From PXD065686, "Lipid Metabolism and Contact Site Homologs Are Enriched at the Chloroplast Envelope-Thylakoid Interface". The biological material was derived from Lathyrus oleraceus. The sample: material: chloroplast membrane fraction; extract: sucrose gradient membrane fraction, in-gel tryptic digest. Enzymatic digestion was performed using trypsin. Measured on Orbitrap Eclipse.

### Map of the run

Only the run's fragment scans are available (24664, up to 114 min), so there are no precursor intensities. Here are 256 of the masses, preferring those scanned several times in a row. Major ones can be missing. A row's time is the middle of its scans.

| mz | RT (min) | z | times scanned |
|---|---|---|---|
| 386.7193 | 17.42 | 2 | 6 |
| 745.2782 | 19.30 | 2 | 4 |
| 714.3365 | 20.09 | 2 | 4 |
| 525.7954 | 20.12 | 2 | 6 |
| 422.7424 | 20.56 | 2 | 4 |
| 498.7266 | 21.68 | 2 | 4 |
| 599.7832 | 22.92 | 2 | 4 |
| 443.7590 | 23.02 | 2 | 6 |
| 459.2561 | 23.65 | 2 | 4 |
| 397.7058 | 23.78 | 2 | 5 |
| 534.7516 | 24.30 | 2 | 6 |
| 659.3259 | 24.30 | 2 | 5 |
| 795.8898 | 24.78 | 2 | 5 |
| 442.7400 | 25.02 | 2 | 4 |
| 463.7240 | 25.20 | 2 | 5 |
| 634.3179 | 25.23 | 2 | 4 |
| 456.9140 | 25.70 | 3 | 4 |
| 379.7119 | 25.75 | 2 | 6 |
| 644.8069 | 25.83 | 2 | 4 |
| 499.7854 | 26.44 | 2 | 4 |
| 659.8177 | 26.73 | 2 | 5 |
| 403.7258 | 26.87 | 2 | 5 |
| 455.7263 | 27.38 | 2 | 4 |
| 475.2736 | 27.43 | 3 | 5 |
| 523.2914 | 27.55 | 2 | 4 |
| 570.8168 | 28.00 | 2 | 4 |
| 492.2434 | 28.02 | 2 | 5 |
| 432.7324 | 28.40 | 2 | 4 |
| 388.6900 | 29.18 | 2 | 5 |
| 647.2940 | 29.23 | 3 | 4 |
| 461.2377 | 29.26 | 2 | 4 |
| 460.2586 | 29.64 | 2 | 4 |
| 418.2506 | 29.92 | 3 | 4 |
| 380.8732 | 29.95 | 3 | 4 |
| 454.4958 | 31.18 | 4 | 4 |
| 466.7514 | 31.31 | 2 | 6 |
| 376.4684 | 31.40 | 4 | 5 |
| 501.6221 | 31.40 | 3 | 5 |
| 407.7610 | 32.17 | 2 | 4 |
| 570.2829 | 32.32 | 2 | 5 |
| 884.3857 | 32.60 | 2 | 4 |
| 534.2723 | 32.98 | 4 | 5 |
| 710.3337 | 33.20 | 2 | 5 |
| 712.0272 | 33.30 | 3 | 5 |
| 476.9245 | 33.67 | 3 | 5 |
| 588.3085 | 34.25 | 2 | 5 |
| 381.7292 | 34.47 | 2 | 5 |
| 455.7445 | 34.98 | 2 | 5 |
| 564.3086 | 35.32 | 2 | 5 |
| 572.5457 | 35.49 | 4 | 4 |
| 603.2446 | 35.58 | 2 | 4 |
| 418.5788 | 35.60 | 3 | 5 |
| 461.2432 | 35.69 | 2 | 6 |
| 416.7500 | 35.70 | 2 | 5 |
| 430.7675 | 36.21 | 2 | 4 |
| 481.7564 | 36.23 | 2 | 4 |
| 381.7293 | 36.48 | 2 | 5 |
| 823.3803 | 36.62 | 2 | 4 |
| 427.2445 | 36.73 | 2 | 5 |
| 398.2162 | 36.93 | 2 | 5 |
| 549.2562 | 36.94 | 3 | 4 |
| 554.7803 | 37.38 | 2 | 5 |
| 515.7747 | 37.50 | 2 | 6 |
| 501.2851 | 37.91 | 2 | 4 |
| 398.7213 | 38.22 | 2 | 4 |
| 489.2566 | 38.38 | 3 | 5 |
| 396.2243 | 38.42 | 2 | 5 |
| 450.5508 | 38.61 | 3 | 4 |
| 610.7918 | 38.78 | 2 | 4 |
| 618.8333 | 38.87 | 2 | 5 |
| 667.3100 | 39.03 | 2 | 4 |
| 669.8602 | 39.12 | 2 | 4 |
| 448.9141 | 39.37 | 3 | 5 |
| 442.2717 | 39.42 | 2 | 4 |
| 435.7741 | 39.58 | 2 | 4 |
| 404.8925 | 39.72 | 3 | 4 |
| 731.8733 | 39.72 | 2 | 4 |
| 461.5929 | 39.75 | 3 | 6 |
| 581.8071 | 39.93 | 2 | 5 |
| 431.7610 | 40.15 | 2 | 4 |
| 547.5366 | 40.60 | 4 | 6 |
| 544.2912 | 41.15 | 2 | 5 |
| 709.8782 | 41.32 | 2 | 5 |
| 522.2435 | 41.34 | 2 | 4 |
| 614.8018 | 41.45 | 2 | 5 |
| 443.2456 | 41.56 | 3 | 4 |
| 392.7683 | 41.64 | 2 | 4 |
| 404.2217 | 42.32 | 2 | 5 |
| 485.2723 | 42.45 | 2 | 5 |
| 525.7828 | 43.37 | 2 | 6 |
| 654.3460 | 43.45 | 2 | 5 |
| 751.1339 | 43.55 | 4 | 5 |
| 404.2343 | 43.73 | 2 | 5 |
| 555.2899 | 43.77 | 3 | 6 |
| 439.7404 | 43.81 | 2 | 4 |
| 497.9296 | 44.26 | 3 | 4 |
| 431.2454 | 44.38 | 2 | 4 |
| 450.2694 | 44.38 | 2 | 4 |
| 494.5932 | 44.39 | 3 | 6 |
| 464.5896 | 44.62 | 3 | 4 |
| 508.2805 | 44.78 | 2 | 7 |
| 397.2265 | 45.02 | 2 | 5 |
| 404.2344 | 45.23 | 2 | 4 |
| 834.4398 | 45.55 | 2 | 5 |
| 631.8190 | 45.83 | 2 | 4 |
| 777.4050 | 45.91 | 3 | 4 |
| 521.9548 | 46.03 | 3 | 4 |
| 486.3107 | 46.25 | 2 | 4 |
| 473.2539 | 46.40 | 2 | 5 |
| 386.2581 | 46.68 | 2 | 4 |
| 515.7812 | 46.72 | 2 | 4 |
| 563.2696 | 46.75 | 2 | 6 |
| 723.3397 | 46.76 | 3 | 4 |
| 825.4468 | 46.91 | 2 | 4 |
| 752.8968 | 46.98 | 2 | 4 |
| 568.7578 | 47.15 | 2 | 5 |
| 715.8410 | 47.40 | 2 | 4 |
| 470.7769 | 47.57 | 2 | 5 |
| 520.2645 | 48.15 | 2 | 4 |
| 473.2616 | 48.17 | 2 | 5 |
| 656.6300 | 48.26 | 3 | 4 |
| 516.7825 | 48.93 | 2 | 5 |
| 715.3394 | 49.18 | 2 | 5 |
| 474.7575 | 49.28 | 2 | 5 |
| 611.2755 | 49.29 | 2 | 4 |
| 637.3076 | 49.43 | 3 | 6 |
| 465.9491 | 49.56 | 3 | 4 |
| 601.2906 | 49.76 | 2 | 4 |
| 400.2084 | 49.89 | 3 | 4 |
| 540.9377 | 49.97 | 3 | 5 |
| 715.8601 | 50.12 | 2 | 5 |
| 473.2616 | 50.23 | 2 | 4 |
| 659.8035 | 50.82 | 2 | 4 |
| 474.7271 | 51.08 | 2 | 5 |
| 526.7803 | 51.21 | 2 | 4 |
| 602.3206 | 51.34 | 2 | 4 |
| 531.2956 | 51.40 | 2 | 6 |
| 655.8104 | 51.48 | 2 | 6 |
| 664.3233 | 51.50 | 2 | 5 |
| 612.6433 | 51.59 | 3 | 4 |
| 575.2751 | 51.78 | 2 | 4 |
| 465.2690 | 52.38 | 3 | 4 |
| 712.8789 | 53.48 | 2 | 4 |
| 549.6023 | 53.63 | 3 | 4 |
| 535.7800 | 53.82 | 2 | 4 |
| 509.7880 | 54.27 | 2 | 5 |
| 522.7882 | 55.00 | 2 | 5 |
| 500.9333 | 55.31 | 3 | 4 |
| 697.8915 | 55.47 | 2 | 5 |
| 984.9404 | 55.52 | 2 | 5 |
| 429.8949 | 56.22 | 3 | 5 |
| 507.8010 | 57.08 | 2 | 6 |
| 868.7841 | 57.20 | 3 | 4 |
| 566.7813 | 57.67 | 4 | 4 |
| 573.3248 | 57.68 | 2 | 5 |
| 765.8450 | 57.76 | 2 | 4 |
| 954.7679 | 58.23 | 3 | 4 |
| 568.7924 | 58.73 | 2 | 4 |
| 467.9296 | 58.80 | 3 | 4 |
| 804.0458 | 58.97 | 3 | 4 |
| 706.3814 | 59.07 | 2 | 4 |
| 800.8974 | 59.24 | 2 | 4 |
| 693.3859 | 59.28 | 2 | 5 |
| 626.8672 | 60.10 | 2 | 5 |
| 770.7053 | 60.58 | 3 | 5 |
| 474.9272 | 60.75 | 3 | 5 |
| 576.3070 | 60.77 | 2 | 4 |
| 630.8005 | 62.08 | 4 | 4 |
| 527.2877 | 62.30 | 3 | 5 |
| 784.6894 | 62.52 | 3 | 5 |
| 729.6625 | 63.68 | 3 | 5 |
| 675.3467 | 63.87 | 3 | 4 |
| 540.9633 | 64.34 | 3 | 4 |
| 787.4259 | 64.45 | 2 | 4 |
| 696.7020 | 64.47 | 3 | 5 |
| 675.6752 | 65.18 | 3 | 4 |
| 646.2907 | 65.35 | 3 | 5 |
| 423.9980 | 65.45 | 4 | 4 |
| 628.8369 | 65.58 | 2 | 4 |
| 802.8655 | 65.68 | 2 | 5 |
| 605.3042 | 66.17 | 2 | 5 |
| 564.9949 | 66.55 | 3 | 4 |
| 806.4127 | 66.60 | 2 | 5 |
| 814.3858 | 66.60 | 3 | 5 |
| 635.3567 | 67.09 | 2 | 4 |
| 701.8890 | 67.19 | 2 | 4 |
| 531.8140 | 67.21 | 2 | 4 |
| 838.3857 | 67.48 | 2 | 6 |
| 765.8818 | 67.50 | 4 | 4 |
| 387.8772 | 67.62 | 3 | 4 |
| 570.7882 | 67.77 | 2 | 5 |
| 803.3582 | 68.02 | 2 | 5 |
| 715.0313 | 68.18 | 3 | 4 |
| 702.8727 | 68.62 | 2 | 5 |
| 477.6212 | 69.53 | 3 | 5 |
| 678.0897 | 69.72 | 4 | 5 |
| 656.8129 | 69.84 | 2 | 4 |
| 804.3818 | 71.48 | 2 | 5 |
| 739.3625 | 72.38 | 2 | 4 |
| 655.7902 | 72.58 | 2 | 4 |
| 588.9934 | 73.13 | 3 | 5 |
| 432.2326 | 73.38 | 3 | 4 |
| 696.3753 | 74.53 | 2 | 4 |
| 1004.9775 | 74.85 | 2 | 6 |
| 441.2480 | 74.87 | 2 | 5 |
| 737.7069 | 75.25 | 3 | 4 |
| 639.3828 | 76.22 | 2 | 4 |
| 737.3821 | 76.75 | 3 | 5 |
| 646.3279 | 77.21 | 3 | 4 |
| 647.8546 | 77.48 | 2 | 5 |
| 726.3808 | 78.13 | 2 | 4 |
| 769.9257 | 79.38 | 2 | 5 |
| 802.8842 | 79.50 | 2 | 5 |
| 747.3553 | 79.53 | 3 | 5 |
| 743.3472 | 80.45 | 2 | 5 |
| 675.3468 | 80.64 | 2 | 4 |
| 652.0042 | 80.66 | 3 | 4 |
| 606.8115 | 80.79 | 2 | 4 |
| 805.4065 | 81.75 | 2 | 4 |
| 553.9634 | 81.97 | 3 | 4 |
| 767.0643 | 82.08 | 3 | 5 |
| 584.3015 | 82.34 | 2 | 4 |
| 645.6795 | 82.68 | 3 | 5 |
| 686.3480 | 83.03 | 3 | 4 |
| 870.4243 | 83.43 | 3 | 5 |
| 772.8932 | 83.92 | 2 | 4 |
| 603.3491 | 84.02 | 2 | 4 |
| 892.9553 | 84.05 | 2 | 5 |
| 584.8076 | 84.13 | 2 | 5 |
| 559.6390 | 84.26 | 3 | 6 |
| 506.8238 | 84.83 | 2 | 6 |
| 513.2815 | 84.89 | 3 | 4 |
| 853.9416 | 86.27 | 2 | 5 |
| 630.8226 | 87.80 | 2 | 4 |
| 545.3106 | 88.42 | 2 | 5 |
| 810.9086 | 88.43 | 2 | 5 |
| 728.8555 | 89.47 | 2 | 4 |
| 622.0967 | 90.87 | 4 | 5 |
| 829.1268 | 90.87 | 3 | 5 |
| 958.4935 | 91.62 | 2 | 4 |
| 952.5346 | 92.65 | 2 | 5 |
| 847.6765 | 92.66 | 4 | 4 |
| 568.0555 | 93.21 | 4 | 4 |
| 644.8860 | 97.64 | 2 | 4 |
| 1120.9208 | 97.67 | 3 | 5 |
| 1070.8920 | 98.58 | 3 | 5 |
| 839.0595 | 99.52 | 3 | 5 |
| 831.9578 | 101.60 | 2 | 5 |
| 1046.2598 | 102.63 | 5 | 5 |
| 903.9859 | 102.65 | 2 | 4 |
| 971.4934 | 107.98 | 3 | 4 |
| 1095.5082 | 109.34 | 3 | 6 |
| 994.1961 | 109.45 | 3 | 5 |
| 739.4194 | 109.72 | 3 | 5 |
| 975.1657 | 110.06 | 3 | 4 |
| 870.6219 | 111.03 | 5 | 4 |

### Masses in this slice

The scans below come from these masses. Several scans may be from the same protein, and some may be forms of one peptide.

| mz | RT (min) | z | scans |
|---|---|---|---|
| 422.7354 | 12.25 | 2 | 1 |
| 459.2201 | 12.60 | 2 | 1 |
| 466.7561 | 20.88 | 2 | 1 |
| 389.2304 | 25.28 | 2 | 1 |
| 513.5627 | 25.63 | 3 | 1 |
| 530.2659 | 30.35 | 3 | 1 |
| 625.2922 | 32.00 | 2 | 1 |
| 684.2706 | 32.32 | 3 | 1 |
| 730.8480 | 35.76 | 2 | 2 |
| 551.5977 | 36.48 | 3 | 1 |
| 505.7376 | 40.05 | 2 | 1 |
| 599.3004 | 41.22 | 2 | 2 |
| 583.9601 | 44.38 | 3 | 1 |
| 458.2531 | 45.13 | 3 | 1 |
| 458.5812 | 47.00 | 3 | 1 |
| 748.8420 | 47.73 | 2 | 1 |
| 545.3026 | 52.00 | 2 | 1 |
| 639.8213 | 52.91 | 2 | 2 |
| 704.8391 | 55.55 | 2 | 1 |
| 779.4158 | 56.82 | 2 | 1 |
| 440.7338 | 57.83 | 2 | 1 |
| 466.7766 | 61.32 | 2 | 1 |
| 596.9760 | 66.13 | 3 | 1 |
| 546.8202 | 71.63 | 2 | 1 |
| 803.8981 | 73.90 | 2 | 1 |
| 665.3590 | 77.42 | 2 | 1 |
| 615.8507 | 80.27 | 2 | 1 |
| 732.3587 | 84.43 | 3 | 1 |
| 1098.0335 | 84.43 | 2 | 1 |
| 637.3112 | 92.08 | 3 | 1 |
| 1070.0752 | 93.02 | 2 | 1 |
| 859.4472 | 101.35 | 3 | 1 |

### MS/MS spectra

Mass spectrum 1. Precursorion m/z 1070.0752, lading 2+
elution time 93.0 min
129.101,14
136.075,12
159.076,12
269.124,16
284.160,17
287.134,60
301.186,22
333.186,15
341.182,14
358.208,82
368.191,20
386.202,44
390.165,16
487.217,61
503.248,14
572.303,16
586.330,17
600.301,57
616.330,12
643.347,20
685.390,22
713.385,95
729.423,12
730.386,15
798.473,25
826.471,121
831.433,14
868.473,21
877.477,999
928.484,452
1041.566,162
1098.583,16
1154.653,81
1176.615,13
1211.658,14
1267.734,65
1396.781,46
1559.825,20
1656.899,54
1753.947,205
Peak identities:
y3: 333.186
y6: 586.330
y7: 643.347
y8: 730.386
y9: 831.433
y10: 928.484
y11: 1041.566
y12: 1154.653
y13: 1267.734
y14: 1396.781
y15: 1559.825
y16: 1656.899
y17: 1753.947
y17^2+: 877.477
b2: 159.076
b4: 287.134
b5: 386.202
b11: 1098.583
b12: 1211.658
y17-H2O^2+: 868.473
b4-H2O: 269.124
b5-H2O: 368.191
a5: 358.208
int PYE: 390.165
int PPYE: 487.217
int PYEL: 503.248
int PPYEL: 600.301
int PYELL: 616.330
int PPYELL: 713.385
Y immonium: 136.075
Top hit: TGAGVPPYELLLPTSGPGVTGR
Probability correct: 0.99
Other possibilities: none close
Protein: Lipoxygenase (KIW84_071989, A0A9D4VJQ2)

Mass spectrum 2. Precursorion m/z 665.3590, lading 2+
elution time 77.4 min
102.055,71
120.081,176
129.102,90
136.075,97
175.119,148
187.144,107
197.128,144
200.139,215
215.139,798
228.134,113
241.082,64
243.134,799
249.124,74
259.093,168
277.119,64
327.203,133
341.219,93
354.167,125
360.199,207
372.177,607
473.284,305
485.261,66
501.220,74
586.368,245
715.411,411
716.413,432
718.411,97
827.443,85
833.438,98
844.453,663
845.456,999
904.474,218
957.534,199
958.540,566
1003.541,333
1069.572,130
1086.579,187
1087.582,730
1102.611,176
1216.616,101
Peak identities:
y1: 175.119
y3: 360.199
y4: 473.284
y5: 586.368
y6: 715.411
y7: 844.453
y8: 957.534
y9: 1086.579
b2: 243.134
b3: 372.177
b4: 485.261
b3-H2O: 354.167
a2: 215.139
int IN-CO: 200.139
int IN: 228.134
int EE-H2O: 241.082
int EE: 259.093
int IIN: 341.219
int EEIE: 501.220
E immonium: 102.055
y6 M+1: 716.413
y7 M+1: 845.456
y8 M+1: 958.540
y9 M+1: 1087.582
Top hit: LEEIEEIINAR isolated at M+1
Probability correct: 0.99
Other possibilities: none close
Protein: Lipoxygenase (KIW84_071989, A0A9D4VJQ2)

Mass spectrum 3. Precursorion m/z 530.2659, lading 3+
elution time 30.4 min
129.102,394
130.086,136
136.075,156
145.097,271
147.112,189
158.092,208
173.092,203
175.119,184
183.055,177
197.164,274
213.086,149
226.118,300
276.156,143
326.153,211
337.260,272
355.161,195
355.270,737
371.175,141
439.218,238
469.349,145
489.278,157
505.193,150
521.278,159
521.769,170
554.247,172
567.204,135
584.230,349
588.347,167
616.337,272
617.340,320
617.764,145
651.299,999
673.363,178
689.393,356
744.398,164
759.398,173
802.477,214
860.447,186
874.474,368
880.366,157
Peak identities:
y1: 147.112
y2: 276.156
y3: 439.218
y4: 554.247
y5: 651.299
y5^2+: 326.153
y7: 880.366
y10^2+: 617.764
b3: 355.270
y1-H2O: 129.102
y1-NH3: 130.086
b3-H2O: 337.260
int PQE: 355.161
int PDYE: 505.193
int PQEND: 584.230
Y immonium: 136.075
Top hit: KLIPQENDPDYEK
Probability correct: 0.99
Other possibilities: none close
Protein: Lipoxygenase (KIW84_071989, A0A9D4VJQ2)

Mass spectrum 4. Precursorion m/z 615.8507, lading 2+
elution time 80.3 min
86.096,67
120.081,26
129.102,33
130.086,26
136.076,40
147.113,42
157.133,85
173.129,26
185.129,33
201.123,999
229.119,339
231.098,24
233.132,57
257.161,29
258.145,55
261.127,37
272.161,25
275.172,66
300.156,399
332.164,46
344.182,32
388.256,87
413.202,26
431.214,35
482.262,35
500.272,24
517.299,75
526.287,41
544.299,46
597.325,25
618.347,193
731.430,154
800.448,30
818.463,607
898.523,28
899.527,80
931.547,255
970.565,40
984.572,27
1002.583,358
Peak identities:
y1: 147.113
y2: 275.172
y3: 388.256
y4: 517.299
y5: 618.347
y6: 731.430
y7: 818.463
y8: 931.547
y9: 1002.583
b2: 229.119
b3: 300.156
b5: 500.272
y1-H2O: 129.102
y1-NH3: 130.086
y2-H2O: 257.161
y2-NH3: 258.145
y7-H2O: 800.448
y9-H2O: 984.572
b5-H2O: 482.262
a2: 201.123
a3: 272.161
int IA-CO: 157.133
int IA: 185.129
int TE: 231.098
int LTE: 344.182
int SLTE: 431.214
L/I immonium: 86.096
Top hit: DIALSLTELQK
Probability correct: 0.99
Other possibilities: none close
Protein: ATP synthase subunit gamma, mitochondrial (KIW84_040333, A0A9D4X9X4)

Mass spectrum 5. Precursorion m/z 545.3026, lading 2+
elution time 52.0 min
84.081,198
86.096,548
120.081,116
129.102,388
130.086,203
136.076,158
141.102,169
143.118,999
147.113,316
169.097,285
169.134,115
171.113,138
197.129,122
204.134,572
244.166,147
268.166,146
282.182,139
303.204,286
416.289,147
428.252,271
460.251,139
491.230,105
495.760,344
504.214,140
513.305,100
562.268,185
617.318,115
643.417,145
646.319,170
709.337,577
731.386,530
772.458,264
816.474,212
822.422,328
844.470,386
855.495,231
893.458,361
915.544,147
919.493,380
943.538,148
Peak identities:
y1: 147.113
y2: 204.134
y3: 303.204
y4: 416.289
y6: 643.417
y7: 772.458
y8: 919.493
y8^2+: 460.251
b2: 171.113
y1-H2O: 129.102
y1-NH3: 130.086
y8-CH4SO: 855.495
y8-CH4SO^2+: 428.252
a2: 143.118
precursor-CH4SO^2+: 513.305
int IM(ox)EN: 504.214
K-NH3 immonium: 84.081
L/I immonium: 86.096
Top hit: GIM(ox)ENLLVGK
Probability correct: 0.99
Other possibilities: none close
Protein: Lipoxygenase (KIW84_071989, A0A9D4VJQ2)
Looks chimeric with: VPAIFASC(cam)PK [z=2] - b2 197.129, y2 244.166, b3 268.166, y4 491.230, y5 562.268, y6 709.337, y7 822.422, y8 893.458

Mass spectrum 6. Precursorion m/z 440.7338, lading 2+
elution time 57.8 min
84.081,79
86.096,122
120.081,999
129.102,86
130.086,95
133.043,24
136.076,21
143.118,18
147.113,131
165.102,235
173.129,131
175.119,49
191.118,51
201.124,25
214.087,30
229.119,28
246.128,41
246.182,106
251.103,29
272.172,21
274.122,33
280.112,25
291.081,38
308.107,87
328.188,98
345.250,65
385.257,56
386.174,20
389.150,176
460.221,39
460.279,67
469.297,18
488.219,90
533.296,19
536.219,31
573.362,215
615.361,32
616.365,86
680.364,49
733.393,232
Peak identities:
y1: 147.113
y2: 246.182
y3: 345.250
y4: 460.279
y5: 573.362
y6: 733.393
b2: 308.107
b4: 536.219
y1-H2O: 129.102
y1-NH3: 130.086
a2: 280.112
int LD-CO: 201.124
int LD: 229.119
int C(cam)L-CO: 246.128
int C(cam)L: 274.122
int LDV: 328.188
int C(cam)LD: 389.150
int C(cam)LDV: 488.219
K-NH3 immonium: 84.081
L/I immonium: 86.096
F immonium: 120.081
C(cam) immonium: 133.043
Top hit: FC(cam)LDVVK
Probability correct: 0.99
Other possibilities: none close
Protein: AB hydrolase-1 domain-containing protein (KIW84_022624, A0A9D5BB88)

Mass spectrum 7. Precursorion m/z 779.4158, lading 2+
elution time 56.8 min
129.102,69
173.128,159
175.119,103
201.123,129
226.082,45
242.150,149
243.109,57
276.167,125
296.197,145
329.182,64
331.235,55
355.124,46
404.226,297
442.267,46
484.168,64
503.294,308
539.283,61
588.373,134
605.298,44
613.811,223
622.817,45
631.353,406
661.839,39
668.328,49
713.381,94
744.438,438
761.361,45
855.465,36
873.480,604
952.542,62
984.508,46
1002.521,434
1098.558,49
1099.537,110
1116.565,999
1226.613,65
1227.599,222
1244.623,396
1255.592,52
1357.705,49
Peak identities:
y1: 175.119
y2: 276.167
y3: 404.226
y4: 503.294
y5: 631.353
y6: 744.438
y7: 873.480
y8: 1002.521
y9: 1116.565
y10: 1244.623
y10^2+: 622.817
y11: 1357.705
b2: 201.123
b4: 442.267
y7-H2O: 855.465
y8-H2O: 984.508
y9-H2O: 1098.558
y9-NH3: 1099.537
y10-H2O: 1226.613
y10-NH3: 1227.599
y10-H2O^2+: 613.811
b3-H2O: 296.197
b5-NH3: 539.283
b6-NH3: 668.328
a2: 173.128
int IQ: 242.150
int QN: 243.109
int SIQ: 329.182
Top hit: LSIQNEELQVQTR
Probability correct: 0.99
Other possibilities: none close
Protein: AB hydrolase-1 domain-containing protein (KIW84_022624, A0A9D5BB88)

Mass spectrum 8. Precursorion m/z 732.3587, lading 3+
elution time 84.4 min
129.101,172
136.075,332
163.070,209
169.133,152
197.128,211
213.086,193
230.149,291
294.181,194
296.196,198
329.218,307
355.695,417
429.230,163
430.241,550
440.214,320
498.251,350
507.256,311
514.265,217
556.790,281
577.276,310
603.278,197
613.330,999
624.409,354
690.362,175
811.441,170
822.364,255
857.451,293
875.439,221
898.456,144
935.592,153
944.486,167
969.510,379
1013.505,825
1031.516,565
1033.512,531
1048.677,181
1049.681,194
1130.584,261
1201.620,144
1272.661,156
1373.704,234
Peak identities:
y2: 163.070
y8: 822.364
y20^2+: 1033.512
b4: 514.265
b5: 613.330
b6^2+: 355.695
b7: 857.451
b7^2+: 429.230
b8: 944.486
b9: 1031.516
b10: 1130.584
b11: 1201.620
b12: 1272.661
b13: 1373.704
b9-H2O: 1013.505
b9-H2O^2+: 507.256
b10-H2O^2+: 556.790
int VP-CO: 169.133
int VP: 197.128
int PD: 213.086
int PDIN: 440.214
int PDINY: 603.278
Y immonium: 136.075
Top hit: ERVEVPFSSVAATPDINYGSG
Probability correct: 0.99
Other possibilities: none close
Protein: Plastid division protein PDV2 (KIW84_075564, A0A9D4VVP6)
Looks chimeric with: TKVPVVPITLIGTGQIM(ox)PTGR [z=3] - b2 230.149, b3 329.218, y4 430.241, y5 577.276, b6 624.409, y6 690.362, y8 875.439, b9 935.592, b10 1048.677

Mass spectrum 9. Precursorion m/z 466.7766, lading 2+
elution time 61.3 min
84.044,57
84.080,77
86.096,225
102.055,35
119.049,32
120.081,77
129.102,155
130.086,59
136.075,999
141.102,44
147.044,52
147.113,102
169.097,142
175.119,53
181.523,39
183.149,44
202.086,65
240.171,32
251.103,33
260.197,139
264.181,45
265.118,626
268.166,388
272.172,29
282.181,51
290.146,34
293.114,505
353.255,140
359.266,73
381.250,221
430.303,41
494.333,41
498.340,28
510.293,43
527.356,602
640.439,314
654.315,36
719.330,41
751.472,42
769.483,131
Peak identities:
y1: 147.113
y2: 260.197
y3: 359.266
y4: 430.303
y5: 527.356
y5^2+: 264.181
y6: 640.439
y7: 769.483
b2: 293.114
y1-H2O: 129.102
y1-NH3: 130.086
y7-H2O: 751.472
a2: 265.118
int PA-CO: 141.102
int PA: 169.097
int PAV: 268.166
int IPA: 282.181
int IPAV: 381.250
E-H2O immonium: 84.044
K-NH3 immonium: 84.080
L/I immonium: 86.096
E immonium: 102.055
Y immonium: 136.075
Top hit: YEIPAVIK
Probability correct: 0.99
Other possibilities: none close
Protein: Lipoxygenase (KIW84_071989, A0A9D4VJQ2)

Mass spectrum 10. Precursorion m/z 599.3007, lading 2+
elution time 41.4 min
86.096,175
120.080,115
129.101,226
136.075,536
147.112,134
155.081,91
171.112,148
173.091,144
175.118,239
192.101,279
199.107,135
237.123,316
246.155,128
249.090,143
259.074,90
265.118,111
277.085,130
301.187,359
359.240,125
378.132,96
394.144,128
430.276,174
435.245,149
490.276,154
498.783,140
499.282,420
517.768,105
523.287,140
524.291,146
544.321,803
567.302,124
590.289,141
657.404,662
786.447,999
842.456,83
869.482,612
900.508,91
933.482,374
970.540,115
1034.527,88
Peak identities:
y1: 175.118
y2: 246.155
y3: 359.240
y4: 430.276
y5: 544.321
y6: 657.404
y7: 786.447
y8: 933.482
y9: 1034.527
y9^2+: 517.768
b2: 265.118
y8-CH4SO: 869.482
b3-H2O: 394.144
a2: 237.123
precursor-CH4SO^2+: 567.302
precursor-H2O^2+: 590.289
int TM(ox): 249.090
int M(ox)E-H2O: 259.074
int M(ox)E: 277.085
int TM(ox)E: 378.132
L/I immonium: 86.096
Y immonium: 136.075
Top hit: YTM(ox)EINALAR
Probability correct: 0.99
Other possibilities: none close
Protein: Lipoxygenase (KIW84_071989, A0A9D4VJQ2)

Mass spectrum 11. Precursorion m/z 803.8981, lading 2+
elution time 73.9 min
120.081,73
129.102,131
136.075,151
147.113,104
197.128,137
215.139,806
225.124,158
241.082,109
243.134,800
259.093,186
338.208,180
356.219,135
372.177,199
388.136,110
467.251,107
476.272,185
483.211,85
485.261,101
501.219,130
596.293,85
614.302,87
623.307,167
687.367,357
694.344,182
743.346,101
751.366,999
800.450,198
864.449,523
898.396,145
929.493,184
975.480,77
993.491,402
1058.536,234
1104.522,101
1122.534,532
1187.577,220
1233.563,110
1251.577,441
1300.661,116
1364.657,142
Peak identities:
y1: 147.113
y4: 476.272
y5: 623.307
y6: 694.344
y7: 751.366
y8: 864.449
y9: 993.491
y10: 1122.534
y11: 1251.577
y12: 1364.657
b2: 243.134
b3: 356.219
b4: 485.261
b5: 614.302
b6: 743.346
y1-H2O: 129.102
y7-CH4SO: 687.367
y8-CH4SO: 800.450
y9-CH4SO: 929.493
y9-H2O: 975.480
y10-CH4SO: 1058.536
y10-H2O: 1104.522
y11-CH4SO: 1187.577
y11-H2O: 1233.563
y12-CH4SO: 1300.661
b2-H2O: 225.124
b3-H2O: 338.208
b4-H2O: 467.251
b5-H2O: 596.293
a2: 215.139
int EE-H2O: 241.082
int EE: 259.093
int LEE: 372.177
int EEE: 388.136
int LEEE: 501.219
Top hit: ELLEEELGAM(ox)SLEK
Probability correct: 0.99
Other possibilities: none close
Protein: Lipoxygenase (KIW84_071989, A0A9D4VJQ2)

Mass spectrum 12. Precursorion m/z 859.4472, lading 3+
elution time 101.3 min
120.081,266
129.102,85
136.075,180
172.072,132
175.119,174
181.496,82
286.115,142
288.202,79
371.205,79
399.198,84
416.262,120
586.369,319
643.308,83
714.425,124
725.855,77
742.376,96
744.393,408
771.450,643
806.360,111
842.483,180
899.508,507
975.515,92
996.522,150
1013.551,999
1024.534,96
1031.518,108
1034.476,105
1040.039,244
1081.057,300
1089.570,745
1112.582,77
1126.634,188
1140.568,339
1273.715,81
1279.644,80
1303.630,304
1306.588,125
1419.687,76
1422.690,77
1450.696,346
Peak identities:
y1: 175.119
y2: 288.202
y3: 416.262
y5: 586.369
y6: 714.425
y7: 771.450
y8: 842.483
y9: 899.508
y10: 1013.551
y11: 1126.634
y12: 1273.715
y17^2+: 975.515
y18^2+: 1040.039
y19^2+: 1089.570
b2: 172.072
b3: 286.115
b4: 399.198
b10: 1140.568
b11: 1303.630
b12: 1450.696
b12^2+: 725.855
y10-NH3: 996.522
y18-NH3^2+: 1031.518
b11-H2O^2+: 643.308
a4: 371.205
F immonium: 120.081
Y immonium: 136.075
Top hit: GNNIVEDRLEYFINGAGQGIQIR
Probability correct: 0.99
Other possibilities: none close
Protein: Lipoxygenase (KIW84_071989, A0A9D4VJQ2)

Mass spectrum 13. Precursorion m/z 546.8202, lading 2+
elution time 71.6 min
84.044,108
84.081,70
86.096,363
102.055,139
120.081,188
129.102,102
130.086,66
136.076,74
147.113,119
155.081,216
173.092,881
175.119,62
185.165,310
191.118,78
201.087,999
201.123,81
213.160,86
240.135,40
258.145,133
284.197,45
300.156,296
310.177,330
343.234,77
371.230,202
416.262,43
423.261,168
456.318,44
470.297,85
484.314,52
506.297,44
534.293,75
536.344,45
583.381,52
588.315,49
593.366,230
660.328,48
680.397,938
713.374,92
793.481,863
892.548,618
Peak identities:
y1: 147.113
y2: 310.177
y3: 423.261
y4: 536.344
y5: 593.366
y6: 680.397
y7: 793.481
y8: 892.548
b2: 201.087
b3: 300.156
y1-H2O: 129.102
y1-NH3: 130.086
a2: 173.092
int VL-CO: 185.165
int LS: 201.123
int VL: 213.160
int LSG-H2O: 240.135
int LSG: 258.145
int GLL: 284.197
int LSGL: 371.230
E-H2O immonium: 84.044
K-NH3 immonium: 84.081
L/I immonium: 86.096
E immonium: 102.055
Y immonium: 136.076
Top hit: AEVLSGLLYK
Probability correct: 0.99
Other possibilities: none close
Protein: N-acetyltransferase domain-containing protein (KIW84_074705, A0A9D4ZYH3)

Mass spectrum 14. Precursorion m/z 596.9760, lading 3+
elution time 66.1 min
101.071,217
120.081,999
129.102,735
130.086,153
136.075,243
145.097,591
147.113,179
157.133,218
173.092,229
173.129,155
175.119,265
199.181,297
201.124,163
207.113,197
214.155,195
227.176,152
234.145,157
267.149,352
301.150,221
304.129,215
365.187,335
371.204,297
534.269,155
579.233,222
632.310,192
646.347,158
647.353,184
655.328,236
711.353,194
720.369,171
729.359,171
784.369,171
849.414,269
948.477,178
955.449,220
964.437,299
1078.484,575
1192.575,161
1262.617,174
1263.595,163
Peak identities:
y1: 147.113
y2: 234.145
y3: 371.204
y4: 534.269
y5: 647.353
y7: 849.414
y8: 964.437
y9: 1078.484
y11: 1262.617
b2: 173.092
b3: 301.150
y1-H2O: 129.102
y1-NH3: 130.086
a2: 145.097
Q immonium: 101.071
Y immonium: 136.075
Top hit: TAQLLAINDSDLYHSK
Probability correct: 0.99
Other possibilities: none close
Protein: Uncharacterized protein (KIW84_041570, A0A9D4XAJ5)

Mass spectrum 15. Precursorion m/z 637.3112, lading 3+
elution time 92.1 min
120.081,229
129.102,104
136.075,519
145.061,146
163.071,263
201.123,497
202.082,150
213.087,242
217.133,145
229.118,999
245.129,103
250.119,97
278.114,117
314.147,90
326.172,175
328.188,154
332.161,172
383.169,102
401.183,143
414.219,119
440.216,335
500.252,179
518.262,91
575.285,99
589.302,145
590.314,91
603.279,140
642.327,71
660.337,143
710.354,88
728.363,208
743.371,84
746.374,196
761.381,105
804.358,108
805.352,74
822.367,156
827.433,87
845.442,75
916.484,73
Against scan 8, this peptide measures about 285.14 Da lighter. Recurring here: scan 8's y2 and y8. Shifted by that mass: that scan's b4 to 229.118 (b2 here), b5 to 328.188 (b3 here), b9 to 746.374 (b7 here), b10 to 845.442 (b8 here), b11 to 916.484 (b9 here).
Peak identities:
y2: 163.071
y8: 822.367
b2: 229.118
b3: 328.188
b7: 746.374
b8: 845.442
b9: 916.484
y2-H2O: 145.061
y3-H2O: 202.082
y8-H2O: 804.358
b7-H2O: 728.363
b8-H2O: 827.433
a2: 201.123
int PD: 213.087
int PF-CO: 217.133
int PF: 245.129
int NY-CO: 250.119
int NY: 278.114
int EVP: 326.172
int PFS: 332.161
int PDIN: 440.216
int PFSSV: 518.262
int PFSSVA: 589.302
int PDINY: 603.279
F immonium: 120.081
Y immonium: 136.075
Top hit: VEVPFSSVAATPDINYGSG
Probability correct: 0.90
Other possibilities: none close
Protein: Plastid division protein PDV2 (KIW84_075564, A0A9D4VVP6)

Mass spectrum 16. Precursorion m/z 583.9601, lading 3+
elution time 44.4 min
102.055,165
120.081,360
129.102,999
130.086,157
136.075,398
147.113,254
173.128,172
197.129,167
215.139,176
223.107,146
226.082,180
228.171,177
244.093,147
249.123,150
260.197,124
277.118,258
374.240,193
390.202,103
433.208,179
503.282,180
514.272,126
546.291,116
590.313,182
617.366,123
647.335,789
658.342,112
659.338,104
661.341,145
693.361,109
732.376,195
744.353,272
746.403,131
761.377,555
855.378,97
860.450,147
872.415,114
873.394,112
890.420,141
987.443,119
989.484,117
Peak identities:
y1: 147.113
y2: 260.197
y3: 374.240
y4: 503.282
y5: 590.313
y6: 647.335
y7: 761.377
y8: 890.420
b2: 228.171
b5: 617.366
b6: 746.403
b7: 860.450
b8: 989.484
y1-H2O: 129.102
y1-NH3: 130.086
y7-NH3: 744.353
y8-H2O: 872.415
y8-NH3: 873.394
y9-NH3: 987.443
int EN-H2O: 226.082
int EN: 244.093
int FE-CO: 249.123
int FE: 277.118
int FEI: 390.202
E immonium: 102.055
F immonium: 120.081
Top hit: VKFEIENENGSENLK
Probability correct: 0.99
Other possibilities: none close
Protein: N-acetyltransferase domain-containing protein (KIW84_074705, A0A9D4ZYH3)

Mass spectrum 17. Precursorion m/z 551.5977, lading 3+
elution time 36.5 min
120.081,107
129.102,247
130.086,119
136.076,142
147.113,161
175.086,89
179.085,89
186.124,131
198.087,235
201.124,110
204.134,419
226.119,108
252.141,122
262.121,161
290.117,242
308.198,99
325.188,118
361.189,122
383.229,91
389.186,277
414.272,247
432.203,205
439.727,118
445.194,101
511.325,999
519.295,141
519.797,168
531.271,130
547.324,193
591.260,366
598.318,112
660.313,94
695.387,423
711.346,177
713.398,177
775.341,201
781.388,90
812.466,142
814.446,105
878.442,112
Peak identities:
y1: 147.113
y5: 547.324
y7: 781.388
y8: 878.442
y8^2+: 439.727
b4: 432.203
b5: 531.271
b6: 660.313
b7: 775.341
y1-H2O: 129.102
y1-NH3: 130.086
y8-CH4SO: 814.446
b7-CH4SO: 711.346
F immonium: 120.081
Top hit: RGM(ox)AVEDPSM(ox)PFGVK
Probability correct: 0.95
Other possibilities: none close
Protein: Lipoxygenase (KIW84_071989, A0A9D4VJQ2)

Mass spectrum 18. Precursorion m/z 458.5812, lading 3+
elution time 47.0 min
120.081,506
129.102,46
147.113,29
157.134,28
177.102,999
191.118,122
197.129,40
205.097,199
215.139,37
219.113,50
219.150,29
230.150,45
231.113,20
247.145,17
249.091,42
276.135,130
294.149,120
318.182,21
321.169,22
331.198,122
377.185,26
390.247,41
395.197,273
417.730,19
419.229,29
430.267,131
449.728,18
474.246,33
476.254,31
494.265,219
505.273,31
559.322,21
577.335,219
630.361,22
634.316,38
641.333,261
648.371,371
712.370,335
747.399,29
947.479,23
Peak identities:
y1: 147.113
y3: 390.247
y4: 505.273
y5: 634.316
y6: 747.399
y8: 947.479
y8^2+: 474.246
y1-H2O: 129.102
a2: 215.139
Top hit: EIALAEIEN(deam)SRK
Probability correct: 0.85
Other possibilities: something unlisted 0.15
Protein: Plastid division protein PDV2 (KIW84_075564, A0A9D4VVP6)

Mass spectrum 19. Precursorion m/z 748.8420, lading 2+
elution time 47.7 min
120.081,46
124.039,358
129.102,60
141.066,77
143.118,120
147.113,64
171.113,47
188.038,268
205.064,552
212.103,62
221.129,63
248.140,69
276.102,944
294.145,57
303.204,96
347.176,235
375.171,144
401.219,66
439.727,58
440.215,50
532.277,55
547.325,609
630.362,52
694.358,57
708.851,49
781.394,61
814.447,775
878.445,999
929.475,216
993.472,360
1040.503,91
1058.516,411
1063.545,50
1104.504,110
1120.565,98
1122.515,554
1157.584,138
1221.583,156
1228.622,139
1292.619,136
Against scan 17, this peptide measures about 156.10 Da lighter. Shared peaks include that scan's y1, y5, y7, y8 and y8^2+. Moved by the same mass: that scan's b4 to 276.102 (b3 here), b5 to 375.171 (b4 here).
Peak identities:
y1: 147.113
y3: 303.204
y5: 547.325
y6: 694.358
y7: 781.394
y8: 878.445
y8^2+: 439.727
y9: 993.472
y10: 1122.515
y11: 1221.583
y12: 1292.619
b2: 205.064
b3: 276.102
b4: 375.171
y1-H2O: 129.102
y6-CH4SO: 630.362
y8-CH4SO: 814.447
y9-CH4SO: 929.475
y10-CH4SO: 1058.516
y10-H2O: 1104.504
y11-CH4SO: 1157.584
y12-CH4SO: 1228.622
b2-CH4SO: 141.066
b3-CH4SO: 212.103
b5-CH4SO: 440.215
a4: 347.176
int AV-CO: 143.118
int AV: 171.113
int PFGV: 401.219
F immonium: 120.081
Top hit: GM(ox)AVEDPSM(ox)PFGVK
Probability correct: 0.99
Other possibilities: none close
Protein: Lipoxygenase (KIW84_071989, A0A9D4VJQ2)

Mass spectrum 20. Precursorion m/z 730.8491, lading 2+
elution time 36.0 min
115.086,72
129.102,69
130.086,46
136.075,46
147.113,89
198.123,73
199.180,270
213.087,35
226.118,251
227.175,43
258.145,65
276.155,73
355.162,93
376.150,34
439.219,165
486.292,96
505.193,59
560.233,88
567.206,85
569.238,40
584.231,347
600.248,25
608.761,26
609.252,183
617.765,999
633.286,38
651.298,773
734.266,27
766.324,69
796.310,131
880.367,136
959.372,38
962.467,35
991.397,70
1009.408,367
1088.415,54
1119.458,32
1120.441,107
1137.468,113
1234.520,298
Against scan 3, the neutral mass is about 128.09 Da lighter. Shared peaks include that scan's y1, y2, y3, y5, y7 and y10^2+. Shifted by that mass: that scan's b3 to 227.175 (b2 here).
Peak identities:
y1: 147.113
y2: 276.155
y3: 439.219
y5: 651.298
y6: 766.324
y7: 880.367
y8: 1009.408
y9: 1137.468
y9^2+: 569.238
y10: 1234.520
y10^2+: 617.765
b2: 227.175
y1-H2O: 129.102
y1-NH3: 130.086
y2-H2O: 258.145
y5-H2O: 633.286
y8-H2O: 991.397
y9-H2O: 1119.458
y9-NH3: 1120.441
y9-H2O^2+: 560.233
y10-H2O^2+: 608.761
y10-NH3^2+: 609.252
a2: 199.180
int PQ-CO: 198.123
int DP: 213.087
int PQ: 226.118
int PQE: 355.162
int PDY: 376.150
int PDYE: 505.193
int PQEND: 584.231
Y immonium: 136.075
Top hit: LIPQENDPDYEK
Probability correct: 0.99
Other possibilities: none close
Protein: Lipoxygenase (KIW84_071989, A0A9D4VJQ2)

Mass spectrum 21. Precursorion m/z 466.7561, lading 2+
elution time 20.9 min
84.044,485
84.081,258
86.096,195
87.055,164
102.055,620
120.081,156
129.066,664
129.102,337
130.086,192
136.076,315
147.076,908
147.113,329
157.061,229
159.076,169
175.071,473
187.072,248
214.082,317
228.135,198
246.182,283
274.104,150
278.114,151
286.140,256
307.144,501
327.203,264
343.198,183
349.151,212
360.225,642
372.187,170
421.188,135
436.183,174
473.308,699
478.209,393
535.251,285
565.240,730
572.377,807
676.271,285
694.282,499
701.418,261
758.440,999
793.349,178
Peak identities:
y1: 147.113
y2: 246.182
y3: 360.225
y4: 473.308
y5: 572.377
y6: 701.418
y7: 758.440
b2: 175.071
y1-H2O: 129.102
y1-NH3: 130.086
y3-NH3: 343.198
b2-H2O: 157.061
b3-H2O: 214.082
a2: 147.076
int GE-CO: 159.076
int GE: 187.072
int IN: 228.135
int SGE: 274.104
int GEV: 286.140
int VIN: 327.203
E-H2O immonium: 84.044
K-NH3 immonium: 84.081
L/I immonium: 86.096
N immonium: 87.055
E immonium: 102.055
Top hit: SSGEVINVK
Probability correct: 0.99
Other possibilities: none close
Protein: Lipoxygenase (KIW84_071989, A0A9D4VJQ2)
Looks chimeric with: VSANYAVESGNC(cam)K [z=3] - y2 307.144, b4 372.187, y3 421.188, y4 478.209, b5 535.251, y5 565.240, y6 694.282, y7 793.349

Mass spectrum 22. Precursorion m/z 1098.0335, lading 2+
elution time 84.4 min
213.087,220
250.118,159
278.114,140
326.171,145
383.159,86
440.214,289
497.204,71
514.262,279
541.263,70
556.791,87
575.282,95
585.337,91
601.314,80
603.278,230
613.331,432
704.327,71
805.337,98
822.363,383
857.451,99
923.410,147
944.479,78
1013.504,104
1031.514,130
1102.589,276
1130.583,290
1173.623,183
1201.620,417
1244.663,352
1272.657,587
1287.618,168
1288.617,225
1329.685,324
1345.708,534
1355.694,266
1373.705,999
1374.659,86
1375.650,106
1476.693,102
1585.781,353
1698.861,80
The same neutral mass as scan 8, in a different charge state and at about the same time. Recurring here: scan 8's b7, b8, b9, b10, b11, b12, b13 and y8.
Peak identities:
y4: 383.159
y5: 497.204
y8: 822.363
y9: 923.410
b4: 514.262
b5: 613.331
b7: 857.451
b8: 944.479
b9: 1031.514
b10: 1130.583
b11: 1201.620
b11^2+: 601.314
b12: 1272.657
b13: 1373.705
b15: 1585.781
b16: 1698.861
y8-NH3: 805.337
b9-H2O: 1013.504
b10-H2O^2+: 556.791
b13-H2O: 1355.694
a5: 585.337
a10: 1102.589
a11: 1173.623
a12: 1244.663
a13: 1345.708
int PD: 213.087
int NY-CO: 250.118
int NY: 278.114
int EVP: 326.171
int PDIN: 440.214
int PDINY: 603.278
Top hit: ERVEVPFSSVAATPDINYGSG
Probability correct: 0.99
Other possibilities: none close
Protein: Plastid division protein PDV2 (KIW84_075564, A0A9D4VVP6)

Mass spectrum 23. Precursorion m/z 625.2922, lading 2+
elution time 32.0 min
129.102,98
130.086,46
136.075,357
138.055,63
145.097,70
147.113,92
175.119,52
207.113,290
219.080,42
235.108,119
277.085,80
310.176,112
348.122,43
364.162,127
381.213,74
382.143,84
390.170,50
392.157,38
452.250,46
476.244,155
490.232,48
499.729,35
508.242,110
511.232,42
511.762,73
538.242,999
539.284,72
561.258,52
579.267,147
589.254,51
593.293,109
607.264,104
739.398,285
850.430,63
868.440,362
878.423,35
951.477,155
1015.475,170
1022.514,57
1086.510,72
Peak identities:
y1: 147.113
y2: 310.176
y3: 381.213
y4: 452.250
y5: 539.284
y7: 739.398
y8: 868.440
y9: 1015.475
y9^2+: 508.242
y10: 1086.510
b2: 235.108
b3: 382.143
y1-H2O: 129.102
y1-NH3: 130.086
y8-H2O: 850.430
y9-CH4SO: 951.477
y9-CH4SO^2+: 476.244
y9-NH3^2+: 499.729
y10-CH4SO: 1022.514
a2: 207.113
precursor-CH4SO^2+: 593.293
int AM(ox): 219.080
int M(ox)E: 277.085
int AM(ox)E: 348.122
int M(ox)EL: 390.170
Y immonium: 136.075
Top hit: YAM(ox)ELSSAAYK
Probability correct: 0.99
Other possibilities: none close
Protein: Lipoxygenase (KIW84_071989, A0A9D4VJQ2)

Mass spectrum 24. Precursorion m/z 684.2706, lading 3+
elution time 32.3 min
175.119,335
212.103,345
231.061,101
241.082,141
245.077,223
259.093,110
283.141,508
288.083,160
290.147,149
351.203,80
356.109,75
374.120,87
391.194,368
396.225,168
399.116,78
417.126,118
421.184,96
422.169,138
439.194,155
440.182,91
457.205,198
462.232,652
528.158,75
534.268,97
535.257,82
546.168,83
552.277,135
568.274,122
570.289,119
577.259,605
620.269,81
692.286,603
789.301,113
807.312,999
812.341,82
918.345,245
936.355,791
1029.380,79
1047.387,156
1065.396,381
Peak identities:
y1: 175.119
y2: 290.147
y3: 391.194
y4: 462.232
y5: 577.259
y6: 692.286
y7: 807.312
y8: 936.355
y9: 1065.396
b5: 457.205
b6: 570.289
y7-H2O: 789.301
y8-H2O: 918.345
y9-H2O: 1047.387
b5-H2O: 439.194
b5-NH3: 440.182
b6-H2O: 552.277
int PN: 212.103
int DD: 231.061
int EE-H2O: 241.082
int DE: 245.077
int EE: 259.093
int PNA: 283.141
int GDD: 288.083
int DEE-H2O: 356.109
int DEE: 374.120
int PNAL: 396.225
int GDDE: 417.126
int PNALGD: 568.274
Top hit: SSPNALGDDEEEDDDATDR
Probability correct: 0.99
Other possibilities: none close
Protein: Plastid division protein PDV2 (KIW84_075564, A0A9D4VVP6)

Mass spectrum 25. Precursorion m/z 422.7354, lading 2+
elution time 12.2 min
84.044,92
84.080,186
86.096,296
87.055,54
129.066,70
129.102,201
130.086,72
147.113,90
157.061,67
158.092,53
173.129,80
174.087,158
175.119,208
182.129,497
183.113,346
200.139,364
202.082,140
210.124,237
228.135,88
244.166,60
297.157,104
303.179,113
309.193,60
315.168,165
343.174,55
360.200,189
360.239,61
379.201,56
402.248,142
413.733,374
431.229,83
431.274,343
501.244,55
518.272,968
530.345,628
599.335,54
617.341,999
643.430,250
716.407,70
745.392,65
Peak identities:
y1: 175.119
y2: 303.179
y3: 360.200
y5: 518.272
y6: 617.341
y7: 716.407
b2: 228.135
y1-NH3: 158.092
y3-NH3: 343.174
y5-NH3: 501.244
y6-H2O: 599.335
b2-H2O: 210.124
b3-H2O: 309.193
a2: 200.139
precursor-H2O^2+: 413.733
int AG: 129.066
int VSAG: 315.168
Q-NH3 immonium: 84.044
Top hit: QVVSAGQR
Probability correct: 0.99
Other possibilities: none close
Protein: Lipoxygenase (KIW84_071989, A0A9D4VJQ2)

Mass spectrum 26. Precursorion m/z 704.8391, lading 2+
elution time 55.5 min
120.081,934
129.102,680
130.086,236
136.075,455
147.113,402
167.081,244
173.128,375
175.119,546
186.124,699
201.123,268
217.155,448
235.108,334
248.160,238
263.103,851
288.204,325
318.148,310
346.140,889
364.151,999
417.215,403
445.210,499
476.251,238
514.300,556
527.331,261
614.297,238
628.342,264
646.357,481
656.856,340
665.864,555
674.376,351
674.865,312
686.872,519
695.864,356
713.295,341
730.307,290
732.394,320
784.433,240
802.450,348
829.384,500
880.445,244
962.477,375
Peak identities:
y2: 217.155
b2: 263.103
b3: 364.151
b3-H2O: 346.140
b4-H2O: 445.210
a2: 235.108
F immonium: 120.081
Top hit: FDTVSQNNTANVV
Probability correct: 0.90
Other possibilities: none close
Protein: Uroporphyrinogen decarboxylase (KIW84_056662, A0A9D4X3U2)

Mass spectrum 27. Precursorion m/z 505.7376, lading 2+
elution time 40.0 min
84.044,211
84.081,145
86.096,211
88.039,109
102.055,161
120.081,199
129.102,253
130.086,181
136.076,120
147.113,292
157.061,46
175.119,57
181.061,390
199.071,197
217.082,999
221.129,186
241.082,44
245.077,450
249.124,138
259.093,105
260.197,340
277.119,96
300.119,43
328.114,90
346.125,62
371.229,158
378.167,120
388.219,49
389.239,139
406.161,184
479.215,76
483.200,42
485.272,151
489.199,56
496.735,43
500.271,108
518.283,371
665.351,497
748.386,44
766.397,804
Peak identities:
y1: 147.113
y2: 260.197
y3: 389.239
y4: 518.283
y5: 665.351
y6: 766.397
b2: 245.077
b3: 346.125
y1-H2O: 129.102
y1-NH3: 130.086
y3-H2O: 371.229
y4-H2O: 500.271
y6-H2O: 748.386
b3-H2O: 328.114
a1: 88.039
a2: 217.082
precursor-H2O^2+: 496.735
int TF-CO: 221.129
int EE-H2O: 241.082
int TF: 249.124
int EE: 259.093
int FE: 277.119
int ETF: 378.167
int FEE: 406.161
E-H2O immonium: 84.044
K-NH3 immonium: 84.081
L/I immonium: 86.096
E immonium: 102.055
F immonium: 120.081
Top hit: DETFEEIK
Probability correct: 0.99
Other possibilities: none close
Protein: Lipoxygenase (KIW84_071989, A0A9D4VJQ2)

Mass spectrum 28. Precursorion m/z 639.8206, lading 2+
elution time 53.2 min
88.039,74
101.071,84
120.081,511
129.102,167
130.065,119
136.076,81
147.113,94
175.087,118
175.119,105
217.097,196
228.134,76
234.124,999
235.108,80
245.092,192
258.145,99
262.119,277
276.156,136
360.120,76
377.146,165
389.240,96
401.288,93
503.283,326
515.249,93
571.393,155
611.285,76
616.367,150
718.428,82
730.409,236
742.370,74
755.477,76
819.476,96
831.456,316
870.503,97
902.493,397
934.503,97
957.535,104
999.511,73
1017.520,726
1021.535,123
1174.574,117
Peak identities:
y1: 147.113
y2: 276.156
y3: 389.240
y4: 503.283
y5: 616.367
y6: 730.409
y7: 831.456
y8: 902.493
y9: 1017.520
b2: 262.119
b3: 377.146
y1-H2O: 129.102
y2-H2O: 258.145
y9-H2O: 999.511
b2-NH3: 245.092
b3-NH3: 360.120
a2: 234.124
int NI: 228.134
D immonium: 88.039
F immonium: 120.081
Top hit: NFDATNINIEK
Probability correct: 0.99
Other possibilities: none close
Protein: UspA domain-containing protein (KIW84_064429, A0A9D4WA76)
Looks chimeric with: GAESDTM(ox)GLLLR [z=2] - y1 175.119, y3 401.288, y5 571.393, y6 718.428, y7 819.476, y8 934.503, y9 1021.535

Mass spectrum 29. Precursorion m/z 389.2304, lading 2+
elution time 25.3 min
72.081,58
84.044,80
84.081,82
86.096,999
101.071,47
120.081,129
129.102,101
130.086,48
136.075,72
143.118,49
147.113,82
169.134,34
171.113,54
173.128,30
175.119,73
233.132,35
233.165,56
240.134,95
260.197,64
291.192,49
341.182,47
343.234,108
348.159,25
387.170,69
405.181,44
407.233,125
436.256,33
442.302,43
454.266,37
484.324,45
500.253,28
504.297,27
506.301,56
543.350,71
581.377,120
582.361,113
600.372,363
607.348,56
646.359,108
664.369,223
Peak identities:
y1: 147.113
y2: 260.197
y3: 407.233
y4: 506.301
y5: 607.348
y6: 664.369
b2: 171.113
y1-H2O: 129.102
y1-NH3: 130.086
y3-CH4SO: 343.234
y4-CH4SO: 442.302
y5-CH4SO: 543.350
y6-CH4SO: 600.372
y6-H2O: 646.359
b5-CH4SO: 454.266
b5-H2O: 500.253
a2: 143.118
int TVM(ox): 348.159
int GTVM(ox): 405.181
V immonium: 72.081
K-NH3 immonium: 84.081
L/I immonium: 86.096
Top hit: IGTVM(ox)LK
Probability correct: 0.99
Other possibilities: none close
Protein: N-acetyltransferase domain-containing protein (KIW84_074705, A0A9D4ZYH3)

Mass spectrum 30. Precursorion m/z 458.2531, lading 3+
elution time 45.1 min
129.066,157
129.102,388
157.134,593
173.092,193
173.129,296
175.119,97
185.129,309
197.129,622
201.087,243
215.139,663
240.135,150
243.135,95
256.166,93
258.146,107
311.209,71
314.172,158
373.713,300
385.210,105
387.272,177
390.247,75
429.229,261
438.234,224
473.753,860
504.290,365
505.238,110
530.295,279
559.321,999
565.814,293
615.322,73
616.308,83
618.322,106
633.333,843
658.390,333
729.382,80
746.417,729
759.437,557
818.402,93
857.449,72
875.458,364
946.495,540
Relative to scan 18, this peptide measures about 0.98 Da lighter. The peaks in common include that scan's y3. Shifted by that mass, divided by the ion's charge: scan 18's y4 to 504.290, y5 to 633.333, y6 to 746.417, y8 to 946.495, y8^2+ to 473.753.
Peak identities:
y3: 390.247
y4: 504.290
y5: 633.333
y6: 746.417
y6^2+: 373.713
y7: 875.458
y7^2+: 438.234
y8: 946.495
y8^2+: 473.753
y9^2+: 530.295
y10^2+: 565.814
b2: 243.135
b3: 314.172
y1-H2O: 129.102
y5-H2O: 615.322
y5-NH3: 616.308
y7-H2O: 857.449
y7-H2O^2+: 429.229
a2: 215.139
int IA-CO: 157.134
int AE-CO: 173.092
int IA: 185.129
int AE: 201.087
int ALA: 256.166
int ALAE: 385.210
Top hit: EIALAEIENSRK
Probability correct: 0.99
Other possibilities: none close
Protein: Plastid division protein PDV2 (KIW84_075564, A0A9D4VVP6)
Looks chimeric with: GVTVGDVIR [z=2] - y1 175.119, b3 258.146, y3 387.272, y5 559.321, y6 658.390, y7 759.437

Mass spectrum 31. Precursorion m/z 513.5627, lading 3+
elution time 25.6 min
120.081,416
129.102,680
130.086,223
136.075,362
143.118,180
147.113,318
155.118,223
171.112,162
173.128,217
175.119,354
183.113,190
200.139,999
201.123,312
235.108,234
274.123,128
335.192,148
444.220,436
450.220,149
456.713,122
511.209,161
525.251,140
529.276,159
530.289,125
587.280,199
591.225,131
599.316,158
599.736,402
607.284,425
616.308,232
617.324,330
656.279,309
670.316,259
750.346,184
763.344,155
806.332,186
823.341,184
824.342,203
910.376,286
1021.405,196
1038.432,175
Peak identities:
y1: 147.113
y3: 335.192
y4: 450.220
y5: 587.280
y6: 750.346
y7: 910.376
y8: 1038.432
y9^2+: 599.736
y10^2+: 656.279
y1-H2O: 129.102
y1-NH3: 130.086
y8-NH3: 1021.405
y8-NH3^2+: 511.209
y9-NH3^2+: 591.225
a2: 200.139
int LC(cam): 274.123
Y immonium: 136.075
Top hit: NILC(cam)QC(cam)YHDTSK
Probability correct: 0.99
Other possibilities: none close
Protein: AB hydrolase-1 domain-containing protein (KIW84_022624, A0A9D5BB88)

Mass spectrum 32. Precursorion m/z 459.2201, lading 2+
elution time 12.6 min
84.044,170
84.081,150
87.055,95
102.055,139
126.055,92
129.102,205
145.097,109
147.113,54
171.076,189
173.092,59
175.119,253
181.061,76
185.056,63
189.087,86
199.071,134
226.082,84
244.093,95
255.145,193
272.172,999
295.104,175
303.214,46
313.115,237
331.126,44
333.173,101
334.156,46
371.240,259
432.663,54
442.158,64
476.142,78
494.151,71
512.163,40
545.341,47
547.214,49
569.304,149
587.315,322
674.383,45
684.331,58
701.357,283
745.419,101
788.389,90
Peak identities:
y1: 175.119
y2: 272.172
y3: 371.240
y5: 587.315
y6: 701.357
y7: 788.389
b3: 331.126
y2-NH3: 255.145
y5-H2O: 569.304
y6-NH3: 684.331
b2-H2O: 199.071
b3-H2O: 313.115
b4-H2O: 442.158
a1: 102.055
a2: 189.087
int NE-H2O: 226.082
int NE: 244.093
E-H2O immonium: 84.044
N immonium: 87.055
Top hit: ESNESVPR
Probability correct: 0.99
Other possibilities: none close
Protein: Lipoxygenase (KIW84_071989, A0A9D4VJQ2)

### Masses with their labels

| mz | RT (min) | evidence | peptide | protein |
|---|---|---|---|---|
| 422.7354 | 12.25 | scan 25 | QVVSAGQR | Lipoxygenase (A0A9D4VJQ2) |
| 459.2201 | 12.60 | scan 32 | ESNESVPR | Lipoxygenase (A0A9D4VJQ2) |
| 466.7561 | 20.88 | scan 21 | SSGEVINVK | Lipoxygenase (A0A9D4VJQ2) |
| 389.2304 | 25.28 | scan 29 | IGTVM(ox)LK | N-acetyltransferase domain-containing protein (A0A9D4ZYH3) |
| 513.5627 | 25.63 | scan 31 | NILC(cam)QC(cam)YHDTSK | AB hydrolase-1 domain-containing protein (A0A9D5BB88) |
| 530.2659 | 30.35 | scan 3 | KLIPQENDPDYEK | Lipoxygenase (A0A9D4VJQ2) |
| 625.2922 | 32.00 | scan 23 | YAM(ox)ELSSAAYK | Lipoxygenase (A0A9D4VJQ2) |
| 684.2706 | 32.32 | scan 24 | SSPNALGDDEEEDDDATDR | Plastid division protein PDV2 (A0A9D4VVP6) |
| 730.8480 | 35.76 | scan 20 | LIPQENDPDYEK | Lipoxygenase (A0A9D4VJQ2) |
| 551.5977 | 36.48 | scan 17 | RGM(ox)AVEDPSM(ox)PFGVK | Lipoxygenase (A0A9D4VJQ2) |
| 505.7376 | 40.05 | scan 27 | DETFEEIK | Lipoxygenase (A0A9D4VJQ2) |
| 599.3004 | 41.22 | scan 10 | YTM(ox)EINALAR | Lipoxygenase (A0A9D4VJQ2) |
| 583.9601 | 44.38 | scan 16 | VKFEIENENGSENLK | N-acetyltransferase domain-containing protein (A0A9D4ZYH3) |
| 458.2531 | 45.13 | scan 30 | EIALAEIENSRK | Plastid division protein PDV2 (A0A9D4VVP6) |
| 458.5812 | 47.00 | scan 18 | EIALAEIEN(deam)SRK | Plastid division protein PDV2 (A0A9D4VVP6) |
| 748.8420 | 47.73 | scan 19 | GM(ox)AVEDPSM(ox)PFGVK | Lipoxygenase (A0A9D4VJQ2) |
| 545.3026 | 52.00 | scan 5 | GIM(ox)ENLLVGK | Lipoxygenase (A0A9D4VJQ2) |
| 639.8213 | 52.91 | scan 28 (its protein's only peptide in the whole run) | NFDATNINIEK | UspA domain-containing protein (A0A9D4WA76) (rests on one peptide) |
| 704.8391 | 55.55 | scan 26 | FDTVSQNNTANVV | Uroporphyrinogen decarboxylase (A0A9D4X3U2) |
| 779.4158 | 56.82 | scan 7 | LSIQNEELQVQTR | AB hydrolase-1 domain-containing protein (A0A9D5BB88) |
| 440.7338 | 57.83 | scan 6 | FC(cam)LDVVK | AB hydrolase-1 domain-containing protein (A0A9D5BB88) |
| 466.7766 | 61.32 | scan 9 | YEIPAVIK | Lipoxygenase (A0A9D4VJQ2) |
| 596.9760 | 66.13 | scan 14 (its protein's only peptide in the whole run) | TAQLLAINDSDLYHSK | Uncharacterized protein (A0A9D4XAJ5) (rests on one peptide) |
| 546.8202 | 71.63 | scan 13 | AEVLSGLLYK | N-acetyltransferase domain-containing protein (A0A9D4ZYH3) |
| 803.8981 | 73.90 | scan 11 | ELLEEELGAM(ox)SLEK | Lipoxygenase (A0A9D4VJQ2) |
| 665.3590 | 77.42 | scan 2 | LEEIEEIINAR isolated at M+1 | Lipoxygenase (A0A9D4VJQ2) |
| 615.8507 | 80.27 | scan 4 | DIALSLTELQK | ATP synthase subunit gamma, mitochondrial (A0A9D4X9X4) |
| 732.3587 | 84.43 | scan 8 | ERVEVPFSSVAATPDINYGSG | Plastid division protein PDV2 (A0A9D4VVP6) |
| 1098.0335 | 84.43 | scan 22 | ERVEVPFSSVAATPDINYGSG | Plastid division protein PDV2 (A0A9D4VVP6) |
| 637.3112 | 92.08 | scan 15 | VEVPFSSVAATPDINYGSG | Plastid division protein PDV2 (A0A9D4VVP6) |
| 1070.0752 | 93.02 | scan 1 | TGAGVPPYELLLPTSGPGVTGR | Lipoxygenase (A0A9D4VJQ2) |
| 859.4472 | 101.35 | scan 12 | GNNIVEDRLEYFINGAGQGIQIR | Lipoxygenase (A0A9D4VJQ2) |

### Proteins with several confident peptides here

- Scans 1, 2, 3, 5, 9, 10, 11, 12, 17, 19, 20, 21, 23, 25, 27 and 32: 16 peptides of Lipoxygenase (KIW84_071989, A0A9D4VJQ2). These scans cover residues 77-84, 91-99, 110-132, 334-341, 395-404, 408-415, 419-426, 478-491, 626-635, 654-664, 681-695, 806-818, 884-894 and 904-925 of its 933 residues.
- Scans 6, 7 and 31: 3 peptides of AB hydrolase-1 domain-containing protein (KIW84_022624, A0A9D5BB88). These scans cover residues 46-58, 142-148 and 228-239 of its 352 residues.
- Scans 8, 15, 18, 22, 24 and 30: 4 peptides of Plastid division protein PDV2 (KIW84_075564, A0A9D4VVP6). These scans cover residues 30-48, 78-89 and 265-285 of its 285 residues.
- Scans 13, 16 and 29: 3 peptides of N-acetyltransferase domain-containing protein (KIW84_074705, A0A9D4ZYH3). These scans cover residues 67-81, 133-142 and 208-214 of its 278 residues.